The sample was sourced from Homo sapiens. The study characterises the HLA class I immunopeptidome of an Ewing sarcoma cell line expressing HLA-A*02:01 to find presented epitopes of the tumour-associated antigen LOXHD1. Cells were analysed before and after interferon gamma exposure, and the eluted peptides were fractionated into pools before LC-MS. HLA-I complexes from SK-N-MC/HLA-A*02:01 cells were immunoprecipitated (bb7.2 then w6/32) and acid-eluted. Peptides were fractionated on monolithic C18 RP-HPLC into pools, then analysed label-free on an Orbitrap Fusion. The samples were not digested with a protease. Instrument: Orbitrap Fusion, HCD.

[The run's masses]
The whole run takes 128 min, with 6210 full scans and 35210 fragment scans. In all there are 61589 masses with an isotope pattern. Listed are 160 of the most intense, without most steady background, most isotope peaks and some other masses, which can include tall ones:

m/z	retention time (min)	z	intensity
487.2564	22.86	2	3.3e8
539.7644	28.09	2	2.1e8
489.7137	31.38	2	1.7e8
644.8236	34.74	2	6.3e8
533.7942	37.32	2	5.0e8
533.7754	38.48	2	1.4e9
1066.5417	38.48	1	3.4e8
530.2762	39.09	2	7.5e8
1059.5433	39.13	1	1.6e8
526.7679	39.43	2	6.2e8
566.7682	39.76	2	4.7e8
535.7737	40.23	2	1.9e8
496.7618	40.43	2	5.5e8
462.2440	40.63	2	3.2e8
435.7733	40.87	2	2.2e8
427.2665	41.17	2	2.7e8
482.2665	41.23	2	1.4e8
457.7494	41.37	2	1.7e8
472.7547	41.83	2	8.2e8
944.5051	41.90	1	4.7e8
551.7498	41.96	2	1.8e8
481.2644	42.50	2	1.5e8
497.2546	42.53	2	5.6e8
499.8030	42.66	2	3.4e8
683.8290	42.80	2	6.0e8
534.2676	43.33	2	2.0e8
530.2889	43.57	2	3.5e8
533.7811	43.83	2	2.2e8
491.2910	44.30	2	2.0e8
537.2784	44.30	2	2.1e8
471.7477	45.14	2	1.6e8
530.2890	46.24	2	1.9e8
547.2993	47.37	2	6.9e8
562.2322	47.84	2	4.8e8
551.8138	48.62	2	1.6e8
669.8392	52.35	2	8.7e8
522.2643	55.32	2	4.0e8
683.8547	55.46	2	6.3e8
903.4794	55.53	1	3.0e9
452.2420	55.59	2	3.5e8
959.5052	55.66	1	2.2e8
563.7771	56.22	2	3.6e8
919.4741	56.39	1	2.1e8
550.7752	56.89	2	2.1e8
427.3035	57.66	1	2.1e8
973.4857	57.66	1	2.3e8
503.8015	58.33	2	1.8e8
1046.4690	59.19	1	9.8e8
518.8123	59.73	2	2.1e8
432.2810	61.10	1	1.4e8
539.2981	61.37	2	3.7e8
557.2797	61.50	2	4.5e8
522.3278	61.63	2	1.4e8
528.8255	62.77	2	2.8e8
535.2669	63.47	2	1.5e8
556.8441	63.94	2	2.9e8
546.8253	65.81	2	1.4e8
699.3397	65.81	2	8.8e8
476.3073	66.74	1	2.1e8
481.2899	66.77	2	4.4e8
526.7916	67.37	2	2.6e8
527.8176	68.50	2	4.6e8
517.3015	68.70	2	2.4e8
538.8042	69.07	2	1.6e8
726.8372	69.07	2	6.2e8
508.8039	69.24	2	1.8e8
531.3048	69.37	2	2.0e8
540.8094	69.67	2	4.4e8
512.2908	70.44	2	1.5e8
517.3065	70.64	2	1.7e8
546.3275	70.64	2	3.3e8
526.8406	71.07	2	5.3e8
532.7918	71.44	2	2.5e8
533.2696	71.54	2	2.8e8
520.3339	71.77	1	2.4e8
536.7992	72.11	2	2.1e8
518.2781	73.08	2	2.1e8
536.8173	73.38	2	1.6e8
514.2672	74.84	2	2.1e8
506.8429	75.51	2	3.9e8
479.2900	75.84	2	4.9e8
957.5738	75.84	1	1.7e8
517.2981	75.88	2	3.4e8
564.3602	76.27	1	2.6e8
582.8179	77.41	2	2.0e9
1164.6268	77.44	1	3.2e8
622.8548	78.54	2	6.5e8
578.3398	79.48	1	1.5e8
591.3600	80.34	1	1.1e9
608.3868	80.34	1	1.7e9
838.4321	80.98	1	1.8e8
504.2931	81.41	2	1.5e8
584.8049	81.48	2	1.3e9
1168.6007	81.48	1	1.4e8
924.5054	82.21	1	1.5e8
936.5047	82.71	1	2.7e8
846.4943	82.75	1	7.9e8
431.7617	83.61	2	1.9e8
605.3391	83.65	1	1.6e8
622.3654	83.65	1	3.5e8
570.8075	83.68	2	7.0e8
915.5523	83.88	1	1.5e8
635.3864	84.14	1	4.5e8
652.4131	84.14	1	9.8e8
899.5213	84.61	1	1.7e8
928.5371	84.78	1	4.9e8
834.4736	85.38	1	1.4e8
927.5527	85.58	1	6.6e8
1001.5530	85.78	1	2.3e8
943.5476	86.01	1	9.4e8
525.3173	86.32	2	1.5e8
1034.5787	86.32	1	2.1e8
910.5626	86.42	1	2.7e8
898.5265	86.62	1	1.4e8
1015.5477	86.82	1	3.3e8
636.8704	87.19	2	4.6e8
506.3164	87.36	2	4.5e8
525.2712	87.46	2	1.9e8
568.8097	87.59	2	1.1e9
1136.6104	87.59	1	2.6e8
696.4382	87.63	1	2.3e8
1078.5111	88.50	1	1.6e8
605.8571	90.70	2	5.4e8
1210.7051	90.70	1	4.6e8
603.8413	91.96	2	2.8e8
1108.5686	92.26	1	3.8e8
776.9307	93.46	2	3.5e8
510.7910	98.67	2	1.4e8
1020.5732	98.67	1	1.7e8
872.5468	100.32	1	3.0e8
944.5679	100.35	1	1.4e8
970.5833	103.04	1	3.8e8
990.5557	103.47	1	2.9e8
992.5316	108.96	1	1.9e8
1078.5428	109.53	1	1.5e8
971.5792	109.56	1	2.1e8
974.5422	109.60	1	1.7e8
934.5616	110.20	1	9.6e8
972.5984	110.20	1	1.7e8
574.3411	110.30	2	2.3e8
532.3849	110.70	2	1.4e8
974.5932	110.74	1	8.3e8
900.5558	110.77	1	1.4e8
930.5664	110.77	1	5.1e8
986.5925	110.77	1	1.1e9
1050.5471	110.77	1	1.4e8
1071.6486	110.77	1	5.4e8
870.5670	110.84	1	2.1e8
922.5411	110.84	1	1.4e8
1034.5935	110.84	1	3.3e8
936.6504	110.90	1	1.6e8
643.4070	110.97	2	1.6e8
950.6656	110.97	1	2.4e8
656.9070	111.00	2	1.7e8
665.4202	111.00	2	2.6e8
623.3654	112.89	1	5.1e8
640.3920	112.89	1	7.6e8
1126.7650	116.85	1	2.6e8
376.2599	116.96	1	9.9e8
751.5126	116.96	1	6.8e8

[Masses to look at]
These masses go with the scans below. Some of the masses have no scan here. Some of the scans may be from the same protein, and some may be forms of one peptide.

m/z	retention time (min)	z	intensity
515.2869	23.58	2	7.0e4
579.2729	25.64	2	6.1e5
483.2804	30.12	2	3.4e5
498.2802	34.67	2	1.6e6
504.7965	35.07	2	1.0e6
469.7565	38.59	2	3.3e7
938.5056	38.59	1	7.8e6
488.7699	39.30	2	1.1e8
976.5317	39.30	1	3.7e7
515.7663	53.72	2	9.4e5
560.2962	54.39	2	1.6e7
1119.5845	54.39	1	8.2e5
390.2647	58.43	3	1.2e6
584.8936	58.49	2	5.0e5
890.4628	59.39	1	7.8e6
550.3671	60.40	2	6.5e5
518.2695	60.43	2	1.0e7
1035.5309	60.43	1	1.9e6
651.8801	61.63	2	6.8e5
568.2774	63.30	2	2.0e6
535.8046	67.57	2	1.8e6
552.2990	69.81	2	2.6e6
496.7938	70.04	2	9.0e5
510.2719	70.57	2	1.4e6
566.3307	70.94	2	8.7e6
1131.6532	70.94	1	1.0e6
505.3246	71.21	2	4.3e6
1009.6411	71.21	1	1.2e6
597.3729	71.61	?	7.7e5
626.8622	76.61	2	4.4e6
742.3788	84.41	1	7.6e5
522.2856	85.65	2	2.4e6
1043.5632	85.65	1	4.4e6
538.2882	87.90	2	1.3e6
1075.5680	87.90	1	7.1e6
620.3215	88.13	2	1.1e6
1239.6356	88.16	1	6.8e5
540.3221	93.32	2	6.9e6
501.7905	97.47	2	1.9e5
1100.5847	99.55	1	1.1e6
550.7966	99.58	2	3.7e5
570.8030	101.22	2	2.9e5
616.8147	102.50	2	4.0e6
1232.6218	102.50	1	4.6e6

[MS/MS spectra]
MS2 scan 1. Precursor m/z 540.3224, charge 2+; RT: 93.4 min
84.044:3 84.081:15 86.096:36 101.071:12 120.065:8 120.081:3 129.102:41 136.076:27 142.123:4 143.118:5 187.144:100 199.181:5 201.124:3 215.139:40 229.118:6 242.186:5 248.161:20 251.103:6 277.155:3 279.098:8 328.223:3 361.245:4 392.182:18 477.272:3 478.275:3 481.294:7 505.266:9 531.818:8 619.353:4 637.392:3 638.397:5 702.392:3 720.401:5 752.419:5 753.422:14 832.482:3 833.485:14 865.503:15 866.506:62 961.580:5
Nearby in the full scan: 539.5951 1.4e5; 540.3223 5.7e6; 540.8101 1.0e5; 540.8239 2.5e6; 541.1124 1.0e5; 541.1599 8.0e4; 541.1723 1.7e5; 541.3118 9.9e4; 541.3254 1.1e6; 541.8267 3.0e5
Interpreted peaks: 120.065 is y1, 248.161 is y2, 361.245 is y3, 637.392 is y5, 752.419 is y6, 865.503 is y7, 215.139 is b2, 328.223 is b3, 832.482 is b7, 187.144 is a2, 201.124 is internal-LD-CO, 229.118 is internal-LD, 242.186 is internal-IK, 251.103 is internal-DY-CO, 277.155 is internal-YL, 279.098 is internal-DY, 392.182 is internal-LDY, 505.266 is internal-LLDY, 84.081 is imm(K-NH3), 86.096 is imm(L/I), 136.076 is imm(Y)
Plausible peptides: {"TLLDYLIKT": "50%", "TLLDYLLKT": "50%"}
I/L variants: identical fragment masses.

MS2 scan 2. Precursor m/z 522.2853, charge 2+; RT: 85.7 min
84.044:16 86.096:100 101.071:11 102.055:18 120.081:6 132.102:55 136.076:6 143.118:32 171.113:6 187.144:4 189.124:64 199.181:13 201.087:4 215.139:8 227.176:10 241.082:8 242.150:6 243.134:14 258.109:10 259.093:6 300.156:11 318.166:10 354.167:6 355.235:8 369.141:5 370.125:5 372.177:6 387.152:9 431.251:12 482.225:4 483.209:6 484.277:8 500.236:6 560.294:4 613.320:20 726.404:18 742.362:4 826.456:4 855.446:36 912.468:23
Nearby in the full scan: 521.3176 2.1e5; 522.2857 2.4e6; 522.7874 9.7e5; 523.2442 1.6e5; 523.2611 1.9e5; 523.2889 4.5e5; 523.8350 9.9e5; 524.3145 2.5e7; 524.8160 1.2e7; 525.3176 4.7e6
Interpreted peaks: 132.102 is y1, 189.124 is y2, 318.166 is y3, 431.251 is y4, 560.294 is y5, 227.176 is b2, 355.235 is b3, 484.277 is b4, 613.320 is b5, 726.404 is b6, 855.446 is b7, 912.468 is b8, 171.113 is y2-H2O, 300.156 is y3-H2O, 199.181 is a2, 215.139 is internal-EL-CO, 241.082 is internal-EE-H2O, 242.150 is internal-LQ, 243.134 is internal-EL, 258.109 is internal-QE, 259.093 is internal-EE, 354.167 is internal-EEL-H2O, 369.141 is internal-QEE-H2O, 372.177 is internal-EEL, 387.152 is internal-QEE, 500.236 is internal-LQEE, 84.044 is imm(E-H2O), 86.096 is imm(L/I), 101.071 is imm(Q), 102.055 is imm(E)
Plausible peptides: {"LLQEELEGL": "99%"}

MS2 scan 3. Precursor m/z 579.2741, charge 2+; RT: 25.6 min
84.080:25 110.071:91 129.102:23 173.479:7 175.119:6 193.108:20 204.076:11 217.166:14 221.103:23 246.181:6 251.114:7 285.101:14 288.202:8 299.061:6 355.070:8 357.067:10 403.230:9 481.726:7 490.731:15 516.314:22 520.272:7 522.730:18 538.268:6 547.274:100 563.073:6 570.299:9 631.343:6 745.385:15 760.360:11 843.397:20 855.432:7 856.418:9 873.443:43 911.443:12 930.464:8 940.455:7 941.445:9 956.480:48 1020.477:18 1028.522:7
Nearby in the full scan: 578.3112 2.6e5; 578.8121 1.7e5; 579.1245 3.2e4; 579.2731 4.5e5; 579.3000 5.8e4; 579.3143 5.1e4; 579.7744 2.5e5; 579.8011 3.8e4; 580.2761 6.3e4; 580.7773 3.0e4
Interpreted peaks: 288.202 is y2, 516.314 is y4, 631.343 is y5, 745.385 is y6, 873.443 is y7, 1020.477 is y8, 285.101 is b2, 855.432 is y7-H2O, 856.418 is y7-NH3, 956.480 is y8-CH4SO, 221.103 is b2-CH4SO, 547.274 is parent-CH4SO++, 110.071 is imm(H)
Plausible peptides: {"HM[Oxidation]QNDVERL": "99%"}

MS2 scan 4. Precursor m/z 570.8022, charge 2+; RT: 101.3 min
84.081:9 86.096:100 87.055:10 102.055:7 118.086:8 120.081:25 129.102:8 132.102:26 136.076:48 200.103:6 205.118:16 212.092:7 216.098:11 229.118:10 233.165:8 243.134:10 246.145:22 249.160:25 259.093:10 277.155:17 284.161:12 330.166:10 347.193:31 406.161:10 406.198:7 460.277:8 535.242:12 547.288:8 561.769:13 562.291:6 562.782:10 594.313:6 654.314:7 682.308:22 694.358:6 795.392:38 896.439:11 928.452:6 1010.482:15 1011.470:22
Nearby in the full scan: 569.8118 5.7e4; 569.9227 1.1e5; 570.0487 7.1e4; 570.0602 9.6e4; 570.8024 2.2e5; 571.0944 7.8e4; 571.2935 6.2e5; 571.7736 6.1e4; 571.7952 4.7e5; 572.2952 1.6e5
Interpreted peaks: 118.086 is y1, 205.118 is y2, 594.313 is y5, 200.103 is b2, 547.288 is b5, 694.358 is b6, 562.291 is parent-NH3++, 330.166 is internal-LES, 86.096 is imm(L/I), 102.055 is imm(E), 120.081 is imm(F), 136.076 is imm(Y)
Plausible peptides: {"AQYALFLESV": "99%"}
Further peaks fit a co-eluting peptide: YLEEFITNI (2+, m/z 571.29): 132.102 is y1, 246.145 is y2, 277.155 is b2, 347.193 is y3, 406.198 is b3, 460.277 is y4, 535.242 is b4, 682.308 is b5, 795.392 is b6, 896.439 is b7, 1010.482 is b8

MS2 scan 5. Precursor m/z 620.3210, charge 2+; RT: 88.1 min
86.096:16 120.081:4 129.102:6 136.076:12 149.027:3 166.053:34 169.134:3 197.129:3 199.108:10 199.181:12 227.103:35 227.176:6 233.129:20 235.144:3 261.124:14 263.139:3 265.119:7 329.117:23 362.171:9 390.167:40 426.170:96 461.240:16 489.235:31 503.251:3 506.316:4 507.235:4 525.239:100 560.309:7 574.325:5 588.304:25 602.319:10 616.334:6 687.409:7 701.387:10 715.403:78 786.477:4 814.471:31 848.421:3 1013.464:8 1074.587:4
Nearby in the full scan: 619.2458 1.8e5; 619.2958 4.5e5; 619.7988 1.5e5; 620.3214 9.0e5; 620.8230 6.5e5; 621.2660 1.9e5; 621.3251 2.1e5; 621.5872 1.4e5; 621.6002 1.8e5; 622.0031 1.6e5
Interpreted peaks: 166.053 is y1, 329.117 is y2, 426.170 is y3, 525.239 is y4, 1013.464 is y8, 227.176 is b2, 616.334 is b5, 715.403 is b6, 814.471 is b7, 1074.587 is b9, 265.119 is y2-CH4SO, 362.171 is y3-CH4SO, 461.240 is y4-CH4SO, 560.309 is y5-CH4SO, 199.181 is a2, 687.409 is a6, 786.477 is a7, 169.134 is internal-VP-CO, 197.129 is internal-VP, 199.108 is internal-PE-CO, 227.103 is internal-PE, 233.129 is internal-PY-CO, 235.144 is internal-YV-CO, 261.124 is internal-PY, 263.139 is internal-YV, 390.167 is internal-PEY, 489.235 is internal-PEYV, 503.251 is internal-LPEY, 588.304 is internal-PEYVV, 86.096 is imm(L/I), 136.076 is imm(Y)
Plausible peptides: {"LLPEYVVPYM[Oxidation]": "99%"}

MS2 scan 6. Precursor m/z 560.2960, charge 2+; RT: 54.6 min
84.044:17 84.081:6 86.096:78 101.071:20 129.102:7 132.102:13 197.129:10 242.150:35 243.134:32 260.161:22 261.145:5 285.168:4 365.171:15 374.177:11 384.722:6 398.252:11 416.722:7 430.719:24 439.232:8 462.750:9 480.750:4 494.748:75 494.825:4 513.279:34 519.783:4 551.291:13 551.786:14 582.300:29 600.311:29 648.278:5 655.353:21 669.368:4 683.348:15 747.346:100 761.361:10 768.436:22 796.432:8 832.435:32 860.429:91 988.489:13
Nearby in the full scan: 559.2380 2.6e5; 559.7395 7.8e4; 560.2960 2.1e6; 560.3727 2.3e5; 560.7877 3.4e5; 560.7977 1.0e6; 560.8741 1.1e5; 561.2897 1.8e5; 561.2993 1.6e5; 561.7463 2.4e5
Interpreted peaks: 132.102 is y1, 260.161 is y2, 285.168 is b2, 398.252 is b3, 513.279 is b4, 600.311 is b5, 747.346 is b6, 374.177 is b6++, 860.429 is b7, 430.719 is b7++, 988.489 is b8, 494.748 is b8++, 242.150 is y2-H2O, 243.134 is y2-NH3, 582.300 is b5-H2O, 683.348 is b6-CH4SO, 365.171 is b6-H2O++, 796.432 is b7-CH4SO, 832.435 is a7, 551.291 is parent-H2O++, 551.786 is parent-NH3++, 84.044 is imm(Q-NH3), 86.096 is imm(L/I), 101.071 is imm(Q)
Plausible peptides: {"RQLDSM[Oxidation]IQL": "99%"}

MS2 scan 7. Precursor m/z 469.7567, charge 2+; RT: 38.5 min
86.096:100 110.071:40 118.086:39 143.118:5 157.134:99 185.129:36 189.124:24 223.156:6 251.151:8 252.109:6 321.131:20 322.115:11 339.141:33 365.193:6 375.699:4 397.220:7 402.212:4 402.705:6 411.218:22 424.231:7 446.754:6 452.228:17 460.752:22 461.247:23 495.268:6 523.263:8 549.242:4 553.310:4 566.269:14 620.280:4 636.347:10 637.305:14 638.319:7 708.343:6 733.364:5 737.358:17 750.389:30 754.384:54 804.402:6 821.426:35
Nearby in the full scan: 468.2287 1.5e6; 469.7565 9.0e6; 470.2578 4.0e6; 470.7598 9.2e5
Interpreted peaks: 118.086 is y1, 189.124 is y2, 553.310 is y5, 754.384 is y7, 185.129 is b2, 523.263 is b5, 636.347 is b6, 750.389 is b7, 375.699 is b7++, 821.426 is b8, 411.218 is b8++, 737.358 is y7-NH3, 733.364 is b7-NH3, 804.402 is b8-NH3, 402.212 is b8-H2O++, 402.705 is b8-NH3++, 157.134 is a2, 495.268 is a5, 460.752 is parent-H2O++, 461.247 is parent-NH3++, 223.156 is internal-HL-CO, 251.151 is internal-HL, 252.109 is internal-NH, 321.131 is internal-SNH-H2O, 339.141 is internal-SNH, 365.193 is internal-NHL, 452.228 is internal-LSNH, 86.096 is imm(L/I), 110.071 is imm(H)
Plausible peptides: {"ALSNHLNAV": "99%"}

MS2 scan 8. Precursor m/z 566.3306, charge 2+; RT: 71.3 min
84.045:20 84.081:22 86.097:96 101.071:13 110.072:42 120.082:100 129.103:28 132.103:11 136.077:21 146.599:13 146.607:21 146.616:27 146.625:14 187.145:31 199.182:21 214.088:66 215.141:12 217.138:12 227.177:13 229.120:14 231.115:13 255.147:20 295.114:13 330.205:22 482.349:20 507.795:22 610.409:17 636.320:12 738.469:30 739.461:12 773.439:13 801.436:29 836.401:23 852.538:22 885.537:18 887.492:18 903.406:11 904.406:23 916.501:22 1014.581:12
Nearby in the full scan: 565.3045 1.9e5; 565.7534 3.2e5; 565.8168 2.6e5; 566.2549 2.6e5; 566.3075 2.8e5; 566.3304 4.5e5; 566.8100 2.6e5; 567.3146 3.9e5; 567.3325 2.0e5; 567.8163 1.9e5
Interpreted peaks: 482.349 is b4, 610.409 is b5, 738.469 is b6, 885.537 is b7, 1014.581 is b8, 507.795 is b8++, 229.120 is y2-H2O, 84.045 is imm(E-H2O), 86.097 is imm(L/I), 101.071 is imm(Q), 120.082 is imm(F)
Plausible peptides: {"RILVQQFEV": "99%"}

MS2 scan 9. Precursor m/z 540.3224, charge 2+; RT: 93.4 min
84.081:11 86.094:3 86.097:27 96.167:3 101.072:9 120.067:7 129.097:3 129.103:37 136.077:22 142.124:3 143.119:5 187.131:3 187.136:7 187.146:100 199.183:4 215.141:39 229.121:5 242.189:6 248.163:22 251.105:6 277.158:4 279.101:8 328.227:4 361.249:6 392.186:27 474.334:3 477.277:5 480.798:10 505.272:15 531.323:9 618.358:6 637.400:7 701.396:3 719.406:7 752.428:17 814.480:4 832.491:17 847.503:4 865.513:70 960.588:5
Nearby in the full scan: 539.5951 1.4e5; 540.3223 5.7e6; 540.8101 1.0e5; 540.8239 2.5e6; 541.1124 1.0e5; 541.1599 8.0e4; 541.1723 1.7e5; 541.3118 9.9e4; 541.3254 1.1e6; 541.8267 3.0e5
Interpreted peaks: 120.067 is y1, 248.163 is y2, 361.249 is y3, 474.334 is y4, 637.400 is y5, 752.428 is y6, 865.513 is y7, 215.141 is b2, 328.227 is b3, 719.406 is b6, 832.491 is b7, 960.588 is b8, 480.798 is b8++, 847.503 is y7-H2O, 701.396 is b6-H2O, 814.480 is b7-H2O, 187.146 is a2, 531.323 is parent-H2O++, 229.121 is internal-LD, 242.189 is internal-IK, 251.105 is internal-DY-CO, 277.158 is internal-YL, 279.101 is internal-DY, 392.186 is internal-LDY, 505.272 is internal-LLDY, 84.081 is imm(K-NH3), 86.097 is imm(L/I), 136.077 is imm(Y)
Plausible peptides: {"TLLDYLIKT": "50%", "TLLDYLLKT": "50%"}
I/L variants: identical fragment masses.

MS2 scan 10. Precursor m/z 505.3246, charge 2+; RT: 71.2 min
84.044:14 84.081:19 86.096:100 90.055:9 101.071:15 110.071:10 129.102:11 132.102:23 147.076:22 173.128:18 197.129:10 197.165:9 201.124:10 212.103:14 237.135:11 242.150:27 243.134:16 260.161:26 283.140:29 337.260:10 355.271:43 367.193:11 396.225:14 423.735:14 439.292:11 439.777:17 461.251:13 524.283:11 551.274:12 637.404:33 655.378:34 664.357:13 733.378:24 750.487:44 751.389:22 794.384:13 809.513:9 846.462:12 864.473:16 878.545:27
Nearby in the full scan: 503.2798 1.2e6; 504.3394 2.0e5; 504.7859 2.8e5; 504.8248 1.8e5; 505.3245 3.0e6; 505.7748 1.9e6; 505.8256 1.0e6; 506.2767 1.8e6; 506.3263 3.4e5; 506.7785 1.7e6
Interpreted peaks: 132.102 is y1, 260.161 is y2, 655.378 is y6, 355.271 is b3, 637.404 is b6, 750.487 is b7, 878.545 is b8, 439.777 is b8++, 242.150 is y2-H2O, 243.134 is y2-NH3, 337.260 is b3-H2O, 212.103 is internal-PN, 283.140 is internal-PNA, 396.225 is internal-IPNA, 524.283 is internal-PNAIQ, 84.044 is imm(Q-NH3), 84.081 is imm(K-NH3), 86.096 is imm(L/I), 101.071 is imm(Q)
Plausible peptides: {"KLIPNAIQI": "99%"}

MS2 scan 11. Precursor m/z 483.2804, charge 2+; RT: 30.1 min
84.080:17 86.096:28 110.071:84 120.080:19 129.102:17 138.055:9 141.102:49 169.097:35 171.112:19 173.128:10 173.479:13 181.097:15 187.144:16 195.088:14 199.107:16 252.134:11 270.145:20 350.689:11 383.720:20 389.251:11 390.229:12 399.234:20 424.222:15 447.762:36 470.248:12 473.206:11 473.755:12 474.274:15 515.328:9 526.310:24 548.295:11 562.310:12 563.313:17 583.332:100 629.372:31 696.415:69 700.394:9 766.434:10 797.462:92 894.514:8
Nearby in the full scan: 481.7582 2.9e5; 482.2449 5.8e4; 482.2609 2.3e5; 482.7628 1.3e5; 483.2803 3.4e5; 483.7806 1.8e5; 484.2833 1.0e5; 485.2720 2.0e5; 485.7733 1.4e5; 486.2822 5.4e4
Interpreted peaks: 389.251 is y3, 526.310 is y4, 583.332 is y5, 696.415 is y6, 797.462 is y7, 399.234 is y7++, 894.514 is y8, 447.762 is y8++, 169.097 is b2, 270.145 is b3, 390.229 is y7-H2O++, 252.134 is b3-H2O, 141.102 is a2, 474.274 is parent-H2O++, 171.112 is internal-LG, 181.097 is internal-PT-H2O, 195.088 is internal-GH, 199.107 is internal-PT, 86.096 is imm(L/I), 110.071 is imm(H)
Plausible peptides: {"APTLGHRTL": "99%"}

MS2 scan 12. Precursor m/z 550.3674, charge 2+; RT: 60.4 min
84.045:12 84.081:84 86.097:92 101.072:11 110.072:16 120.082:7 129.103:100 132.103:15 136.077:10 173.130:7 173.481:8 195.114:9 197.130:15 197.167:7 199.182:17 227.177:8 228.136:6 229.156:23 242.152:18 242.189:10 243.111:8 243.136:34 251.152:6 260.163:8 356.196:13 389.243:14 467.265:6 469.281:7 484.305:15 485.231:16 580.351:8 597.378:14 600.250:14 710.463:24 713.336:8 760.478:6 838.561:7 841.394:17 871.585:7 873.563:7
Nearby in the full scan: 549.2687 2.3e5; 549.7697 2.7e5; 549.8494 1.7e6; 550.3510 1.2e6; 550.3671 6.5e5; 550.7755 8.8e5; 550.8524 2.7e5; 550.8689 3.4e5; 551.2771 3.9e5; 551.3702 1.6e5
Interpreted peaks: 132.103 is y1, 229.156 is y2, 760.478 is y6, 873.563 is y7, 227.177 is b2, 871.585 is b7, 199.182 is a2, 84.045 is imm(Q-NH3), 84.081 is imm(K-NH3), 86.097 is imm(L/I), 101.072 is imm(Q), 120.082 is imm(F)
Plausible peptides: {"LLIKKQFPL": "65%"}
Further peaks fit a co-eluting peptide: KLQNIIKEL (2+, m/z 549.85): 242.189 is b2, 389.243 is y3, 597.378 is b5, 710.463 is b6, 838.561 is b7

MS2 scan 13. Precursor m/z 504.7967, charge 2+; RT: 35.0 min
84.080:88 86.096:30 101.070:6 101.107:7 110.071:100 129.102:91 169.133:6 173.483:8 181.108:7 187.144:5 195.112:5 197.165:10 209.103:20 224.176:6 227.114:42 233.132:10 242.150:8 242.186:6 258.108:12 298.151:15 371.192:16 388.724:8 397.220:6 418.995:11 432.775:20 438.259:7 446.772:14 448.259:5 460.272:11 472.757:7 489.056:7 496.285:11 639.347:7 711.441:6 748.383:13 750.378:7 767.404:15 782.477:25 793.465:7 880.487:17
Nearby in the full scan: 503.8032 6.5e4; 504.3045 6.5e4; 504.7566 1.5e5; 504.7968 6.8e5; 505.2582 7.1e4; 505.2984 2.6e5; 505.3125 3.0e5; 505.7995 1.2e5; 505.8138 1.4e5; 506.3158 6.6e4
Interpreted peaks: 227.114 is y2, 298.151 is y3, 397.220 is y4, 639.347 is y6, 767.404 is y7, 880.487 is y8, 242.186 is b2, 711.441 is b6, 782.477 is b7, 460.272 is b8++, 209.103 is y2-H2O, 750.378 is y7-NH3, 224.176 is b2-H2O, 101.107 is a1, 496.285 is parent-NH3++, 242.150 is internal-LQ, 258.108 is internal-QE, 371.192 is internal-LQE, 84.080 is imm(K-NH3), 86.096 is imm(L/I), 101.070 is imm(Q), 110.071 is imm(H)
Plausible peptides: {"KLQEIVAHA": "99%"}

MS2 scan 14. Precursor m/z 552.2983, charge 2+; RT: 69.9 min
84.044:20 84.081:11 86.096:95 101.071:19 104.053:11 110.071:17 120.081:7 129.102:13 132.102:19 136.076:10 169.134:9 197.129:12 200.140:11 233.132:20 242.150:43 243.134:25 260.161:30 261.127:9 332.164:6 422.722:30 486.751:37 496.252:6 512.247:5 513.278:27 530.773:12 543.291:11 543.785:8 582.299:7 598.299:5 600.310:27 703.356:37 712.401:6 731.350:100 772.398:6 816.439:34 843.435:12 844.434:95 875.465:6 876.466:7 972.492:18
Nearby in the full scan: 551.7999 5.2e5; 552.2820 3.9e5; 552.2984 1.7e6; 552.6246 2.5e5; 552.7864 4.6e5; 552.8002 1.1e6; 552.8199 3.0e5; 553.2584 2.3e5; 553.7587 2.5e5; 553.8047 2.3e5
Against scan 6, the neutral mass is about 16.00 Da lighter. The peaks in common include that scan's b4, b5, y1 and y2. Moved by the same mass, divided by the ion's charge: that scan's b6 to 731.350, b7 to 844.434, b7++ to 422.722, b8 to 972.492, b8++ to 486.751.
Interpreted peaks: 132.102 is y1, 260.161 is y2, 513.278 is b4, 600.310 is b5, 731.350 is b6, 844.434 is b7, 422.722 is b7++, 972.492 is b8, 486.751 is b8++, 242.150 is y2-H2O, 243.134 is y2-NH3, 496.252 is b4-NH3, 582.299 is b5-H2O, 703.356 is a6, 816.439 is a7, 543.291 is parent-H2O++, 543.785 is parent-NH3++, 332.164 is internal-SMI, 84.044 is imm(Q-NH3), 86.096 is imm(L/I), 101.071 is imm(Q), 104.053 is imm(M)
Plausible peptides: {"RQLDSMIQL": "99%"}

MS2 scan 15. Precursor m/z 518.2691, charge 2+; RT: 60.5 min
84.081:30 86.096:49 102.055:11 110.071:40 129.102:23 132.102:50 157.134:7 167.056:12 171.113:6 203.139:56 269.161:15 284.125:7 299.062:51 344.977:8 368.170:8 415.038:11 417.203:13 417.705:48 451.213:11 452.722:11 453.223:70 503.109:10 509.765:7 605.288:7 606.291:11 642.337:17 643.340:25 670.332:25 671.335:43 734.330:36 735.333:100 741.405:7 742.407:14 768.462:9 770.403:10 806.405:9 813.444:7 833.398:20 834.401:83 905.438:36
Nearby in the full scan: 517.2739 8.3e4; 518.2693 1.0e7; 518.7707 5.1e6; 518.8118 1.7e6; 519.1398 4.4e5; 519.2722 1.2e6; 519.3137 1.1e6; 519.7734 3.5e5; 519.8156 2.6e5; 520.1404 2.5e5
Interpreted peaks: 132.102 is y1, 203.139 is y2, 451.213 is b3, 605.288 is b5, 734.330 is b6, 833.398 is b7, 417.203 is b7++, 452.722 is b8++, 670.332 is b6-CH4SO, 284.125 is internal-PGE, 86.096 is imm(L/I), 102.055 is imm(E)
Plausible peptides: {"RM[Oxidation]FPGEVAL": "99%"}

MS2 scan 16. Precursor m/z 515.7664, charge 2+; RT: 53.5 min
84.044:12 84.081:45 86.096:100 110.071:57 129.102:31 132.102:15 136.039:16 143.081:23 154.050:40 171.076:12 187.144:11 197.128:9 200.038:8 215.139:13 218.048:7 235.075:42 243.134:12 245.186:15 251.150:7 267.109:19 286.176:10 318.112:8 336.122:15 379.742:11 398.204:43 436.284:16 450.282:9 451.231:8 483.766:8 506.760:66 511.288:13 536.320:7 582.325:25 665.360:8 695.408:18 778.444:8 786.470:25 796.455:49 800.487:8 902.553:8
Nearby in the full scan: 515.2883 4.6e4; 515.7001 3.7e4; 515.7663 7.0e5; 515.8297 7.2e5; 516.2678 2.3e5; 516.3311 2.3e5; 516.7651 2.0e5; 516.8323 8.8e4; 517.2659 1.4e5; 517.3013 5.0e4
Interpreted peaks: 132.102 is y1, 398.204 is y3, 511.288 is y4, 582.325 is y5, 695.408 is y6, 796.455 is y7, 235.075 is b2, 336.122 is b3, 243.134 is y2-H2O, 778.444 is y7-H2O, 171.076 is b2-CH4SO, 318.112 is b3-H2O, 483.766 is parent-CH4SO++, 506.760 is parent-H2O++, 187.144 is internal-TL-CO, 197.128 is internal-TL-H2O, 215.139 is internal-TL, 251.150 is internal-IH, 267.109 is internal-HE, 286.176 is internal-TLA, 451.231 is internal-AIHE, 84.044 is imm(E-H2O), 86.096 is imm(L/I), 110.071 is imm(H)
Plausible peptides: {"SM[Oxidation]TLAIHEI": "99%"}

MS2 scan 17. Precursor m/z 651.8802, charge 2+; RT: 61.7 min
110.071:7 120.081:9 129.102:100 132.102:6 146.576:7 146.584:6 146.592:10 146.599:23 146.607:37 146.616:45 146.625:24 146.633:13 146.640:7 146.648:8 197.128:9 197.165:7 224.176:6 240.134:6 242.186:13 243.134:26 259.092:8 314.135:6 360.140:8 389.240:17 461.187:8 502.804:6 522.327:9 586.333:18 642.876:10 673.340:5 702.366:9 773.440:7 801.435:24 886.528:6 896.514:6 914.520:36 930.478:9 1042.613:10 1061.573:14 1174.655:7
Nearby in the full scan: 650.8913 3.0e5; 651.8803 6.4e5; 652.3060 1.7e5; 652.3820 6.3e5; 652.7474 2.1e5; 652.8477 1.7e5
Interpreted peaks: 132.102 is y1, 389.240 is y3, 1061.573 is y9, 1174.655 is y10, 242.186 is b2, 702.366 is b6, 801.435 is b7, 914.520 is b8, 1042.613 is b9, 586.333 is b10++, 243.134 is y2-H2O, 224.176 is b2-H2O, 896.514 is b8-H2O, 773.440 is a7, 886.528 is a8, 642.876 is parent-H2O++, 360.140 is internal-TEE, 461.187 is internal-TTEE
Plausible peptides: {"KLTTEEVIKEL": "99%"}

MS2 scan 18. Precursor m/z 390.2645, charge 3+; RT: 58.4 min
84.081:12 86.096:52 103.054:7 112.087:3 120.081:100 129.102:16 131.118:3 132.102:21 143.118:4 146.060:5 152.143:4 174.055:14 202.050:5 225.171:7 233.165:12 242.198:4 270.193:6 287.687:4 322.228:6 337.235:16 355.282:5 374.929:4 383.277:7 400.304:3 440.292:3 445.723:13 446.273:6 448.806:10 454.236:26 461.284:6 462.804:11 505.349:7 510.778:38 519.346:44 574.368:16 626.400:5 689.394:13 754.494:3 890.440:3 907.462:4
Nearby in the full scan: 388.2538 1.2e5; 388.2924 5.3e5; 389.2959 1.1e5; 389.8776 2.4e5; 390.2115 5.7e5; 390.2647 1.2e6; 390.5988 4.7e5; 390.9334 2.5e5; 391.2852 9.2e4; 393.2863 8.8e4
Interpreted peaks: 132.102 is y1, 270.193 is b2, 383.277 is b3, 626.400 is b5, 754.494 is b6, 462.804 is b8++, 519.346 is b9++, 242.198 is a2, 355.282 is a3, 84.081 is imm(K-NH3), 86.096 is imm(L/I), 112.087 is imm(R-NH3)
Plausible peptides: {"RLLKDKGLLL": "99%"}

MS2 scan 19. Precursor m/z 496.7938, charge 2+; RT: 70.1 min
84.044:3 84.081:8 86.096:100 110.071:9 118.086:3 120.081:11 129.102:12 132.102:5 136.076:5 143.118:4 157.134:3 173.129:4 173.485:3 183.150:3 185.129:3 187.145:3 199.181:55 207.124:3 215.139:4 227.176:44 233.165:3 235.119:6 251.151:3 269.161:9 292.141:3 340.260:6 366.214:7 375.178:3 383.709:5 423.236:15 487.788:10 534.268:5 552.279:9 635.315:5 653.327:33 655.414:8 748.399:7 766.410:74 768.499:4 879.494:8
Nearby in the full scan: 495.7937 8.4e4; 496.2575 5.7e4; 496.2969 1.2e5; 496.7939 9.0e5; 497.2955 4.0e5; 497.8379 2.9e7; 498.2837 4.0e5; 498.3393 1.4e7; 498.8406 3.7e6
Interpreted peaks: 132.102 is y1, 269.161 is y2, 366.214 is y3, 423.236 is y4, 552.279 is y5, 653.327 is y6, 766.410 is y7, 383.709 is y7++, 879.494 is y8, 227.176 is b2, 340.260 is b3, 251.151 is y2-H2O, 534.268 is y5-H2O, 635.315 is y6-H2O, 748.399 is y7-H2O, 199.181 is a2, 487.788 is parent-H2O++, 187.145 is internal-LT-CO, 207.124 is internal-PH-CO, 215.139 is internal-LT, 235.119 is internal-PH, 292.141 is internal-GPH, 84.044 is imm(E-H2O), 86.096 is imm(L/I), 110.071 is imm(H)
Plausible peptides: {"LLLTEGPHL": "99%"}

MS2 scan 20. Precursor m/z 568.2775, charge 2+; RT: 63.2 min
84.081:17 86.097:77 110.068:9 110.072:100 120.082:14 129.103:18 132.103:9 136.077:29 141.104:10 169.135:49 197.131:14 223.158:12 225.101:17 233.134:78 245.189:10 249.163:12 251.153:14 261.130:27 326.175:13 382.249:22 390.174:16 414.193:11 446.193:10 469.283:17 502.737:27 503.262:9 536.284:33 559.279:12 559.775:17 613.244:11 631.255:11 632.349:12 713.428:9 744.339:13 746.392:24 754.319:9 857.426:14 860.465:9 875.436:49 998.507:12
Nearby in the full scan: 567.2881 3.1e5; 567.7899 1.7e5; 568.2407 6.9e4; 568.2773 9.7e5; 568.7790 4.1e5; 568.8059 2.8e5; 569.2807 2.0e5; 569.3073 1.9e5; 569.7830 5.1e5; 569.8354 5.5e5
Interpreted peaks: 132.103 is y1, 245.189 is y2, 382.249 is y3, 469.283 is y4, 632.349 is y5, 746.392 is y6, 875.436 is y7, 261.130 is b2, 390.174 is b3, 754.319 is b6, 446.193 is b7++, 502.737 is b8++, 857.426 is y7-H2O, 197.131 is b2-CH4SO, 326.175 is b3-CH4SO, 233.134 is a2, 536.284 is parent-CH4SO++, 559.279 is parent-H2O++, 559.775 is parent-NH3++, 223.158 is internal-HL-CO, 225.101 is internal-SH, 251.153 is internal-HL, 86.097 is imm(L/I), 110.072 is imm(H), 136.077 is imm(Y)
Plausible peptides: {"M[Oxidation]LENYSHLI": "50%", "M[Oxidation]LENYSHLL": "50%"}
I/L variants: identical fragment masses.

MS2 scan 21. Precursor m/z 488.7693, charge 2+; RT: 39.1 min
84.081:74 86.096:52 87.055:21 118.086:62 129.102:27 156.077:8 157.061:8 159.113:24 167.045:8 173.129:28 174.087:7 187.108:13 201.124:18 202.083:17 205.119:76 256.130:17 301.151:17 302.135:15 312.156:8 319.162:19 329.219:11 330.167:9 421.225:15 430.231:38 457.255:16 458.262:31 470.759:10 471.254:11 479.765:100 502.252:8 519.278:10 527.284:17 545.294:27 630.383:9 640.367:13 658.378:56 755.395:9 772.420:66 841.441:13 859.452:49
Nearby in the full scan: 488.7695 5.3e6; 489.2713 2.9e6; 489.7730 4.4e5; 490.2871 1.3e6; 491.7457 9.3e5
Interpreted peaks: 118.086 is y1, 205.119 is y2, 319.162 is y3, 330.167 is b3, 658.378 is b6, 772.420 is b7, 859.452 is b8, 430.231 is b8++, 187.108 is y2-H2O, 301.151 is y3-H2O, 302.135 is y3-NH3, 312.156 is b3-H2O, 640.367 is b6-H2O, 755.395 is b7-NH3, 841.441 is b8-H2O, 421.225 is b8-H2O++, 630.383 is a6, 479.765 is parent-H2O++, 173.129 is internal-IS-CO, 174.087 is internal-NS-CO, 201.124 is internal-IS, 202.083 is internal-NS, 329.219 is internal-ISK, 84.081 is imm(K-NH3), 86.096 is imm(L/I), 87.055 is imm(N)
Plausible peptides: {"ITDISKNSV": "85%"}

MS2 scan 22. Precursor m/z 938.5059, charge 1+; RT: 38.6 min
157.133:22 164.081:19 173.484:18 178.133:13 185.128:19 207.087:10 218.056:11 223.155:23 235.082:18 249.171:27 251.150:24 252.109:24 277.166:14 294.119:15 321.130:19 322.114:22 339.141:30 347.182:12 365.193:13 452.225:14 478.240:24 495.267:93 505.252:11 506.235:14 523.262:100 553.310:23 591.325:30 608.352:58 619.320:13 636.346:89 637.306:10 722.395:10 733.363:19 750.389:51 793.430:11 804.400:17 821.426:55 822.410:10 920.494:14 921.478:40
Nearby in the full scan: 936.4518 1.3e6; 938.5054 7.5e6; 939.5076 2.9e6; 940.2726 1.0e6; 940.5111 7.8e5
The same neutral mass as scan 7, in a different charge state and at about the same time. Recurring here: scan 7's b2, b5, b6, b7, b8 and y5.
Interpreted peaks: 553.310 is y5, 185.128 is b2, 523.262 is b5, 636.346 is b6, 750.389 is b7, 821.426 is b8, 505.252 is b5-H2O, 506.235 is b5-NH3, 619.320 is b6-NH3, 733.363 is b7-NH3, 804.400 is b8-NH3, 157.133 is a2, 495.267 is a5, 608.352 is a6, 722.395 is a7, 793.430 is a8, 920.494 is parent-H2O, 921.478 is parent-NH3, 223.155 is internal-HL-CO, 251.150 is internal-HL, 252.109 is internal-NH, 321.130 is internal-SNH-H2O, 339.141 is internal-SNH, 365.193 is internal-NHL, 452.225 is internal-LSNH
Plausible peptides: {"ALSNHLNAV": "99%"}

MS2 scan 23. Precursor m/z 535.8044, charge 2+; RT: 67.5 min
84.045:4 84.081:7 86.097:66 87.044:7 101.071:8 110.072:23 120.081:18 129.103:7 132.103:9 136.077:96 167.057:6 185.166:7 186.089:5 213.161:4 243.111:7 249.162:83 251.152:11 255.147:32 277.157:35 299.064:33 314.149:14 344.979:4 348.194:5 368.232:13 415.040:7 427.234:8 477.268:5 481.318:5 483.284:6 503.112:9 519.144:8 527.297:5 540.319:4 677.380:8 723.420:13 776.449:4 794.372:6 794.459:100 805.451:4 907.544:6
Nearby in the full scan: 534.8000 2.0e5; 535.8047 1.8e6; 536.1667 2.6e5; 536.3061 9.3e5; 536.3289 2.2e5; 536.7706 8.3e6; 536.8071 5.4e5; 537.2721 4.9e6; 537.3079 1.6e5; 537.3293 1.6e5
Interpreted peaks: 255.147 is y2, 368.232 is y3, 481.318 is y4, 723.420 is y6, 794.459 is y7, 907.544 is y8, 277.157 is b2, 348.194 is b3, 477.268 is b8++, 249.162 is a2, 527.297 is parent-NH3++, 186.089 is internal-AN, 243.111 is internal-NQ, 251.152 is internal-LH, 314.149 is internal-ANQ, 427.234 is internal-IANQ, 84.045 is imm(Q-NH3), 86.097 is imm(L/I), 101.071 is imm(Q), 110.072 is imm(H), 136.077 is imm(Y)
Plausible peptides: {"YIANQILHV": "99%"}

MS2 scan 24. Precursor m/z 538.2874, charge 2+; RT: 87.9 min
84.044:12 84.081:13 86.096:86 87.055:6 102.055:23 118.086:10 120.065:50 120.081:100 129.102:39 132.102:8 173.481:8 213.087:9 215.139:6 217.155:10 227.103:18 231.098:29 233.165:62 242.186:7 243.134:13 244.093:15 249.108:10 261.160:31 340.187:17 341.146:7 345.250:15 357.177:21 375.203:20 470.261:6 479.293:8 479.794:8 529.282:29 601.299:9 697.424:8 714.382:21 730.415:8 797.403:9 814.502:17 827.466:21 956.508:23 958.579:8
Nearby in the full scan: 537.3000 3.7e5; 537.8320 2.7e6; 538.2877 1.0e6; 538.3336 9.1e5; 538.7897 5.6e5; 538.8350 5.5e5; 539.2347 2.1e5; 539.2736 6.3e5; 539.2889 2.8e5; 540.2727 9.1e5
Interpreted peaks: 120.065 is y1, 249.108 is y2, 261.160 is b2, 375.203 is b3, 601.299 is b5, 714.382 is b6, 827.466 is b7, 956.508 is b8, 102.055 is y1-H2O, 231.098 is y2-H2O, 797.403 is y7-H2O, 233.165 is a2, 529.282 is parent-H2O++, 215.139 is internal-EL-CO, 227.103 is internal-PE, 243.134 is internal-EL, 340.187 is internal-PEL, 341.146 is internal-NPE, 84.044 is imm(E-H2O), 86.096 is imm(L/I), 87.055 is imm(N), 120.081 is imm(F)
Plausible peptides: {"FLNPELLET": "99%"}

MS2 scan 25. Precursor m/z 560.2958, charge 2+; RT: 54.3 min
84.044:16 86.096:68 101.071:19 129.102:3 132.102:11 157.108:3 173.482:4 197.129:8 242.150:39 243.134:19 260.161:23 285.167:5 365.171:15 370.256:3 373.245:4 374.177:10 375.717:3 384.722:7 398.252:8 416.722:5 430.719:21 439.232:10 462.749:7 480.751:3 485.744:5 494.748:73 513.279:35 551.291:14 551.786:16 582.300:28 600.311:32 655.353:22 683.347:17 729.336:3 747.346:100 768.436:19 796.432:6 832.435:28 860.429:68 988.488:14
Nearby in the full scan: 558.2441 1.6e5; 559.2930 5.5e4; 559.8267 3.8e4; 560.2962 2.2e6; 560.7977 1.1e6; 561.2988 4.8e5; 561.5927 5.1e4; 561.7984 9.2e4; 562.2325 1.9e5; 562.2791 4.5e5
The same precursor as scan 6 and at about the same time. Recurring here: scan 6's b6, b6++, b7, b7++, b8, b8++, y1 and y2.
Interpreted peaks: 132.102 is y1, 260.161 is y2, 373.245 is y3, 285.167 is b2, 398.252 is b3, 513.279 is b4, 600.311 is b5, 747.346 is b6, 374.177 is b6++, 860.429 is b7, 430.719 is b7++, 988.488 is b8, 494.748 is b8++, 242.150 is y2-H2O, 243.134 is y2-NH3, 582.300 is b5-H2O, 683.347 is b6-CH4SO, 729.336 is b6-H2O, 365.171 is b6-H2O++, 796.432 is b7-CH4SO, 485.744 is b8-H2O++, 370.256 is a3, 832.435 is a7, 551.291 is parent-H2O++, 551.786 is parent-NH3++, 84.044 is imm(Q-NH3), 86.096 is imm(L/I), 101.071 is imm(Q)
Plausible peptides: {"RQLDSM[Oxidation]IQL": "99%"}

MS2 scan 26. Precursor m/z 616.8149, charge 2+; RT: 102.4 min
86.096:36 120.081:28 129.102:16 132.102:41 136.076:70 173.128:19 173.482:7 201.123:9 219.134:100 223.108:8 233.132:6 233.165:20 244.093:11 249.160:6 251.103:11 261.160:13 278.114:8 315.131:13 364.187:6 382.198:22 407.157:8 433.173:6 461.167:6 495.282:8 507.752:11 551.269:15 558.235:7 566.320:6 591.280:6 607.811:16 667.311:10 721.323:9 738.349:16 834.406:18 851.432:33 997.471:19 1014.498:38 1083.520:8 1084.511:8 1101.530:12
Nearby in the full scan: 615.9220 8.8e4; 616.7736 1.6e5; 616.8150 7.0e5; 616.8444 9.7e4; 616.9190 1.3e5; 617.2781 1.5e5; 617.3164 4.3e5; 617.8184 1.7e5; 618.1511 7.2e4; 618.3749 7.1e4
Interpreted peaks: 132.102 is y1, 219.134 is y2, 382.198 is y3, 495.282 is y4, 566.320 is y5, 261.160 is b2, 667.311 is b5, 738.349 is b6, 851.432 is b7, 1014.498 is b8, 1101.530 is b9, 201.123 is y2-H2O, 364.187 is y3-H2O, 721.323 is b6-NH3, 834.406 is b7-NH3, 997.471 is b8-NH3, 1083.520 is b9-H2O, 1084.511 is b9-NH3, 233.165 is a2, 607.811 is parent-H2O++, 223.108 is internal-YS-CO, 244.093 is internal-NE, 251.103 is internal-YS, 278.114 is internal-YN, 315.131 is internal-NEA, 407.157 is internal-YNE, 86.096 is imm(L/I), 120.081 is imm(F), 136.076 is imm(Y)
Plausible peptides: {"FLYNEALYSL": "99%"}

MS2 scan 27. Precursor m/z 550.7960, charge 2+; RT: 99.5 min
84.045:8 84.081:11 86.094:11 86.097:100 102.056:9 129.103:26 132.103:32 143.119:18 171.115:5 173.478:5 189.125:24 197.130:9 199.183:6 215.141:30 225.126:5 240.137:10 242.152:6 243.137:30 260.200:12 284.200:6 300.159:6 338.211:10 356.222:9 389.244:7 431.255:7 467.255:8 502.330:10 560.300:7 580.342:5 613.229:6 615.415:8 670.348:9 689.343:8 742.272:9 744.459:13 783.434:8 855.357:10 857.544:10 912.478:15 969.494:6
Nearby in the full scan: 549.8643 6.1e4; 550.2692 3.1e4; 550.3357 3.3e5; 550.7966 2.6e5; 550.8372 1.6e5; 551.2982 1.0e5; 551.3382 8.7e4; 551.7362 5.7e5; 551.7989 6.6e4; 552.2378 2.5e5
Against scan 2, this peptide measures about 57.02 Da heavier. The peaks in common include scan 2's y1, y2, y4 and y5. Shifted by that mass: that scan's b2 to 284.200 (b3 here), b5 to 670.348 (b6 here), b6 to 783.434 (b7 here), b7 to 912.478 (b8 here), b8 to 969.494 (b9 here).
Interpreted peaks: 132.103 is y1, 189.125 is y2, 431.255 is y4, 560.300 is y5, 689.343 is y6, 171.115 is b2, 284.200 is b3, 670.348 is b6, 783.434 is b7, 912.478 is b8, 969.494 is b9, 300.159 is y3-H2O, 143.119 is a2, 215.141 is internal-EL-CO, 225.126 is internal-EL-H2O, 242.152 is internal-LQ, 243.137 is internal-EL, 84.045 is imm(E-H2O), 86.097 is imm(L/I), 102.056 is imm(E)
Plausible peptides: {"GLLQEELEGL": "99%"}

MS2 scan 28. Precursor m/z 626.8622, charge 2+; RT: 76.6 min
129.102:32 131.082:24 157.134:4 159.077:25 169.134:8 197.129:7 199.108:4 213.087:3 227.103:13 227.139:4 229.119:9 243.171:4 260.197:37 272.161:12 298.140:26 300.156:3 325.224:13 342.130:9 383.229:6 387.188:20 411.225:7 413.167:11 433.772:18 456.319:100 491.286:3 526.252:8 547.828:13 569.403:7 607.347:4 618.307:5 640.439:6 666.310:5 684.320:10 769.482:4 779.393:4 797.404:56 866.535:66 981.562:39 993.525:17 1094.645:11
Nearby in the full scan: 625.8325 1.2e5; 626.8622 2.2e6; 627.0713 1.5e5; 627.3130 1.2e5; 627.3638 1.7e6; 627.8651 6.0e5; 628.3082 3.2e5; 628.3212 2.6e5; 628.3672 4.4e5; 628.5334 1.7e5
Interpreted peaks: 260.197 is y2, 456.319 is y4, 569.403 is y5, 640.439 is y6, 769.482 is y7, 866.535 is y8, 433.772 is y8++, 981.562 is y9, 491.286 is y9++, 1094.645 is y10, 547.828 is y10++, 159.077 is b2, 272.161 is b3, 387.188 is b4, 684.320 is b7, 797.404 is b8, 993.525 is b10, 243.171 is y2-NH3, 666.310 is b7-H2O, 779.393 is b8-H2O, 131.082 is a2, 169.134 is internal-PV-CO, 197.129 is internal-PV, 199.108 is internal-PE-CO, 213.087 is internal-DP, 227.103 is internal-PE, 229.119 is internal-ID, 298.140 is internal-PEA, 300.156 is internal-AID, 325.224 is internal-PVK, 342.130 is internal-DPE, 411.225 is internal-PEAI, 413.167 is internal-DPEA, 607.347 is internal-PEAIPV
Plausible peptides: {"SAIDPEAIPVKL": "99%"}

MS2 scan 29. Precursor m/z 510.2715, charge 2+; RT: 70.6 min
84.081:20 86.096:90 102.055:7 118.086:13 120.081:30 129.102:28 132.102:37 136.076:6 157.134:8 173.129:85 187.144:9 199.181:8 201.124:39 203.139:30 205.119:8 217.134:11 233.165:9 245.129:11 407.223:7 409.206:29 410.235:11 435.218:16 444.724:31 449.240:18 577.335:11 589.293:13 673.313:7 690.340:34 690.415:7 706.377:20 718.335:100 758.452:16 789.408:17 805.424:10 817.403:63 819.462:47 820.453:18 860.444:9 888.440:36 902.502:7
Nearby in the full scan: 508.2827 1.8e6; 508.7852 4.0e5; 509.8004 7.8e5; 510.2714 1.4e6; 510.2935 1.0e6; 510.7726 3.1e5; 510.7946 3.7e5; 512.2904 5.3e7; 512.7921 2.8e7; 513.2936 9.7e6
Relative to scan 15, this peptide measures about 16.00 Da lighter. Shared peaks include scan 15's y1 and y2. Moved by the same mass, divided by the ion's charge: scan 15's b3 to 435.218, b5 to 589.293, b6 to 718.335, b7 to 817.403, b7++ to 409.206.
Interpreted peaks: 132.102 is y1, 203.139 is y2, 435.218 is b3, 589.293 is b5, 718.335 is b6, 817.403 is b7, 409.206 is b7++, 888.440 is b8, 444.724 is b8++, 407.223 is a3, 690.340 is a6, 789.408 is a7, 860.444 is a8, 217.134 is internal-FP-CO, 245.129 is internal-FP, 86.096 is imm(L/I), 102.055 is imm(E), 120.081 is imm(F)
Plausible peptides: {"RMFPGEVAL": "99%"}

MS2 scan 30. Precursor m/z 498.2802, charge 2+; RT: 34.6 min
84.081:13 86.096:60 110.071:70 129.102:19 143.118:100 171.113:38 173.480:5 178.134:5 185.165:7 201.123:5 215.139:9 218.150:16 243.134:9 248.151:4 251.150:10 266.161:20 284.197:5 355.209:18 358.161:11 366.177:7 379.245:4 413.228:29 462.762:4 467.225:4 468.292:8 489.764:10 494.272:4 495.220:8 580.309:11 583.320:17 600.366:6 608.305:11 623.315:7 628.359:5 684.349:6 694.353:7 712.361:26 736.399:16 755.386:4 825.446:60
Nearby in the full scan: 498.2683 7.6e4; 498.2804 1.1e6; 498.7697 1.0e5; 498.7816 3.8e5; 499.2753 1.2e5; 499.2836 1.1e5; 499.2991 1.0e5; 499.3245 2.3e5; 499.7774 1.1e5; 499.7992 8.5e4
Interpreted peaks: 218.150 is y2, 355.209 is y3, 468.292 is y4, 583.320 is y5, 712.361 is y6, 825.446 is y7, 413.228 is y7++, 462.762 is y8++, 171.113 is b2, 284.197 is b3, 201.123 is y2-NH3, 694.353 is y6-H2O, 143.118 is a2, 489.764 is parent-NH3++, 215.139 is internal-LE-CO, 243.134 is internal-LE, 251.150 is internal-LH, 266.161 is internal-HK, 358.161 is internal-LED, 366.177 is internal-DLH, 379.245 is internal-LHK, 494.272 is internal-DLHK, 495.220 is internal-EDLH, 84.081 is imm(K-NH3), 86.096 is imm(L/I), 110.071 is imm(H)
Plausible peptides: {"AVLEDLHKA": "99%"}

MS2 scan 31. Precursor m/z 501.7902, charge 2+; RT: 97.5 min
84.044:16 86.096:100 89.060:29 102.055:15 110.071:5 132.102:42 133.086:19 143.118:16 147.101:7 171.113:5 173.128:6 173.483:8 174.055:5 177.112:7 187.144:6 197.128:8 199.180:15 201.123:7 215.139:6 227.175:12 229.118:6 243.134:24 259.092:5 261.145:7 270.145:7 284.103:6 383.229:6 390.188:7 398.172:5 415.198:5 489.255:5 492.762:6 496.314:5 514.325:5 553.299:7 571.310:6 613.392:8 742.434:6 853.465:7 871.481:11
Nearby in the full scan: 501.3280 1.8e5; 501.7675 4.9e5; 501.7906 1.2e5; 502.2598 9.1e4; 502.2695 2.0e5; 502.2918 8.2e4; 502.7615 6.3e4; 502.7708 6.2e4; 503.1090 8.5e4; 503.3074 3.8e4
Interpreted peaks: 132.102 is y1, 261.145 is y2, 390.188 is y3, 489.255 is y4, 227.175 is b2, 514.325 is b5, 613.392 is b6, 742.434 is b7, 871.481 is b8, 243.134 is y2-H2O, 383.229 is b4-H2O, 496.314 is b5-H2O, 853.465 is b8-H2O, 199.180 is a2, 173.128 is internal-LS-CO, 201.123 is internal-LS, 229.118 is internal-VE, 259.092 is internal-EE, 84.044 is imm(E-H2O), 86.096 is imm(L/I), 102.055 is imm(E)
Plausible peptides: {"LLSSIVEEL": "99%"}

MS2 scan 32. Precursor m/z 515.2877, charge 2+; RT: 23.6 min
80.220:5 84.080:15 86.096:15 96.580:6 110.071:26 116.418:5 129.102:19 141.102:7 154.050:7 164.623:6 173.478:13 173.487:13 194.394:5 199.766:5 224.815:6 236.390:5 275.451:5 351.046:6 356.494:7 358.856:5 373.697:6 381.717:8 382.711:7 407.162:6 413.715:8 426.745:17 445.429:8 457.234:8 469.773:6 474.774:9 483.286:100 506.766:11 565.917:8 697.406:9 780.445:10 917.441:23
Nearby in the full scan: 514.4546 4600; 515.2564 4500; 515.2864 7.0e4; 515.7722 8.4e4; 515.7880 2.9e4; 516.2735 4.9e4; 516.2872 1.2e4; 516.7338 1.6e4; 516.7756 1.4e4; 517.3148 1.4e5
Interpreted peaks: none made
Plausible peptides: unidentified

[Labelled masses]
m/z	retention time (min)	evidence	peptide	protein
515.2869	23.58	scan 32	no label	-
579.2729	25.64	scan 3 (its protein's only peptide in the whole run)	HM[Oxidation]QNDVERL	PHF2 (rests on one peptide)
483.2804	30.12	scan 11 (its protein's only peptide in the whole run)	APTLGHRTL	PRRT4 (rests on one peptide)
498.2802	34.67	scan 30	AVLEDLHKA	ATP13A3
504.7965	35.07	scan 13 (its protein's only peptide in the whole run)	KLQEIVAHA	KATNB1 (rests on one peptide)
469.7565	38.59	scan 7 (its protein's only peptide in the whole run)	ALSNHLNAV	KLC1 (rests on one peptide)
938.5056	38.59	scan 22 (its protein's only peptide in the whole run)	ALSNHLNAV	KLC1 (rests on one peptide)
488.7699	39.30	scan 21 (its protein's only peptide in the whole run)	ITDISKNSV	TTN (rests on one peptide)
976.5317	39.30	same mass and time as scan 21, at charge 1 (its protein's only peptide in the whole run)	ITDISKNSV	TTN (rests on one peptide)
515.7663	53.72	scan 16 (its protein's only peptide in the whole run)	SM[Oxidation]TLAIHEI	DEGS1 (rests on one peptide)
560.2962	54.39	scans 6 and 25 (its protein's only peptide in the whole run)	RQLDSM[Oxidation]IQL	BARD1 (rests on one peptide)
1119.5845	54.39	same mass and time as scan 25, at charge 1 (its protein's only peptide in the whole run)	RQLDSM[Oxidation]IQL	BARD1 (rests on one peptide)
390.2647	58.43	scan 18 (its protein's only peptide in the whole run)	RLLKDKGLLL	SIRT2 (rests on one peptide)
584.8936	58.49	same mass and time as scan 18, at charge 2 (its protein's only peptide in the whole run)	RLLKDKGLLL	SIRT2 (rests on one peptide)
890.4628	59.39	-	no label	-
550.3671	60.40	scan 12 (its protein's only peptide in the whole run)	LLIKKQFPL (uncertain)	THUMPD2, if the peptide is right (rests on one peptide)
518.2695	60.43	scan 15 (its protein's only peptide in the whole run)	RM[Oxidation]FPGEVAL	PIGQ (rests on one peptide)
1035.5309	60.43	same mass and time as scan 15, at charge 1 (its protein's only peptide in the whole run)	RM[Oxidation]FPGEVAL	PIGQ (rests on one peptide)
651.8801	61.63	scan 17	KLTTEEVIKEL	PPM1G
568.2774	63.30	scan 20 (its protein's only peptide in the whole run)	M[Oxidation]LENYSHLI (I or L uncertain)	ZNF658 (or a close relative) (rests on one peptide)
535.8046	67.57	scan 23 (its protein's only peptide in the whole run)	YIANQILHV	TUBGCP6 (rests on one peptide)
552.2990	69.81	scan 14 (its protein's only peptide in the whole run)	RQLDSMIQL	BARD1 (rests on one peptide)
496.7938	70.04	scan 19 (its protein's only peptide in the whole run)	LLLTEGPHL	PDPK1 (rests on one peptide)
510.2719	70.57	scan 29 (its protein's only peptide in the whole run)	RMFPGEVAL	PIGQ (rests on one peptide)
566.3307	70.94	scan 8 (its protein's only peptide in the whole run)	RILVQQFEV	NUP58 (rests on one peptide)
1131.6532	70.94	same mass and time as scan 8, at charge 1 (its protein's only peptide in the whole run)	RILVQQFEV	NUP58 (rests on one peptide)
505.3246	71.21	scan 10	KLIPNAIQI	GRAMD1A
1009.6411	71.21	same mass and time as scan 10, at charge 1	KLIPNAIQI	GRAMD1A
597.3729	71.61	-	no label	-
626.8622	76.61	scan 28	SAIDPEAIPVKL	ATP13A3
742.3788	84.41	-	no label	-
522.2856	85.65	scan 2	LLQEELEGL	MAD1L1
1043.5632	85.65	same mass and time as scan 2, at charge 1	LLQEELEGL	MAD1L1
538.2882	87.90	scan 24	FLNPELLET	RBBP6
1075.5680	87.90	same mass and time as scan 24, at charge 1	FLNPELLET	RBBP6
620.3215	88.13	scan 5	LLPEYVVPYM[Oxidation]	PDS5A
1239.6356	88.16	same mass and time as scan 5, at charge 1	LLPEYVVPYM[Oxidation]	PDS5A
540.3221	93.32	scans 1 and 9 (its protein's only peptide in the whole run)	TLLDYLIKT (I or L uncertain)	EPN2 (or a close relative) (rests on one peptide)
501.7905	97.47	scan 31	LLSSIVEEL	PPM1G
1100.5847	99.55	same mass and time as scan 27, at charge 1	GLLQEELEGL	MAD1L1
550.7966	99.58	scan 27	GLLQEELEGL	MAD1L1
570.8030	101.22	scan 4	AQYALFLESV	NUP107
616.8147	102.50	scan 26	FLYNEALYSL	BBS1
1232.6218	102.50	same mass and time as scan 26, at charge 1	FLYNEALYSL	BBS1

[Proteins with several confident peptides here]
- Scans 2 and 27: 2 peptides of Mitotic spindle assembly checkpoint protein MAD1 (MAD1L1, Q9Y6D9). These scans cover residues 277-286 of its 718 residues.
- Scans 17 and 31: 2 peptides of Protein phosphatase 1G (PPM1G, O15355). These scans cover residues 104-114 and 471-479 of its 546 residues.
- Scans 28 and 30: 2 peptides of Polyamine-transporting ATPase 13A3 (ATP13A3, Q9H7F0). These scans cover residues 732-740 and 802-813 of its 1226 residues.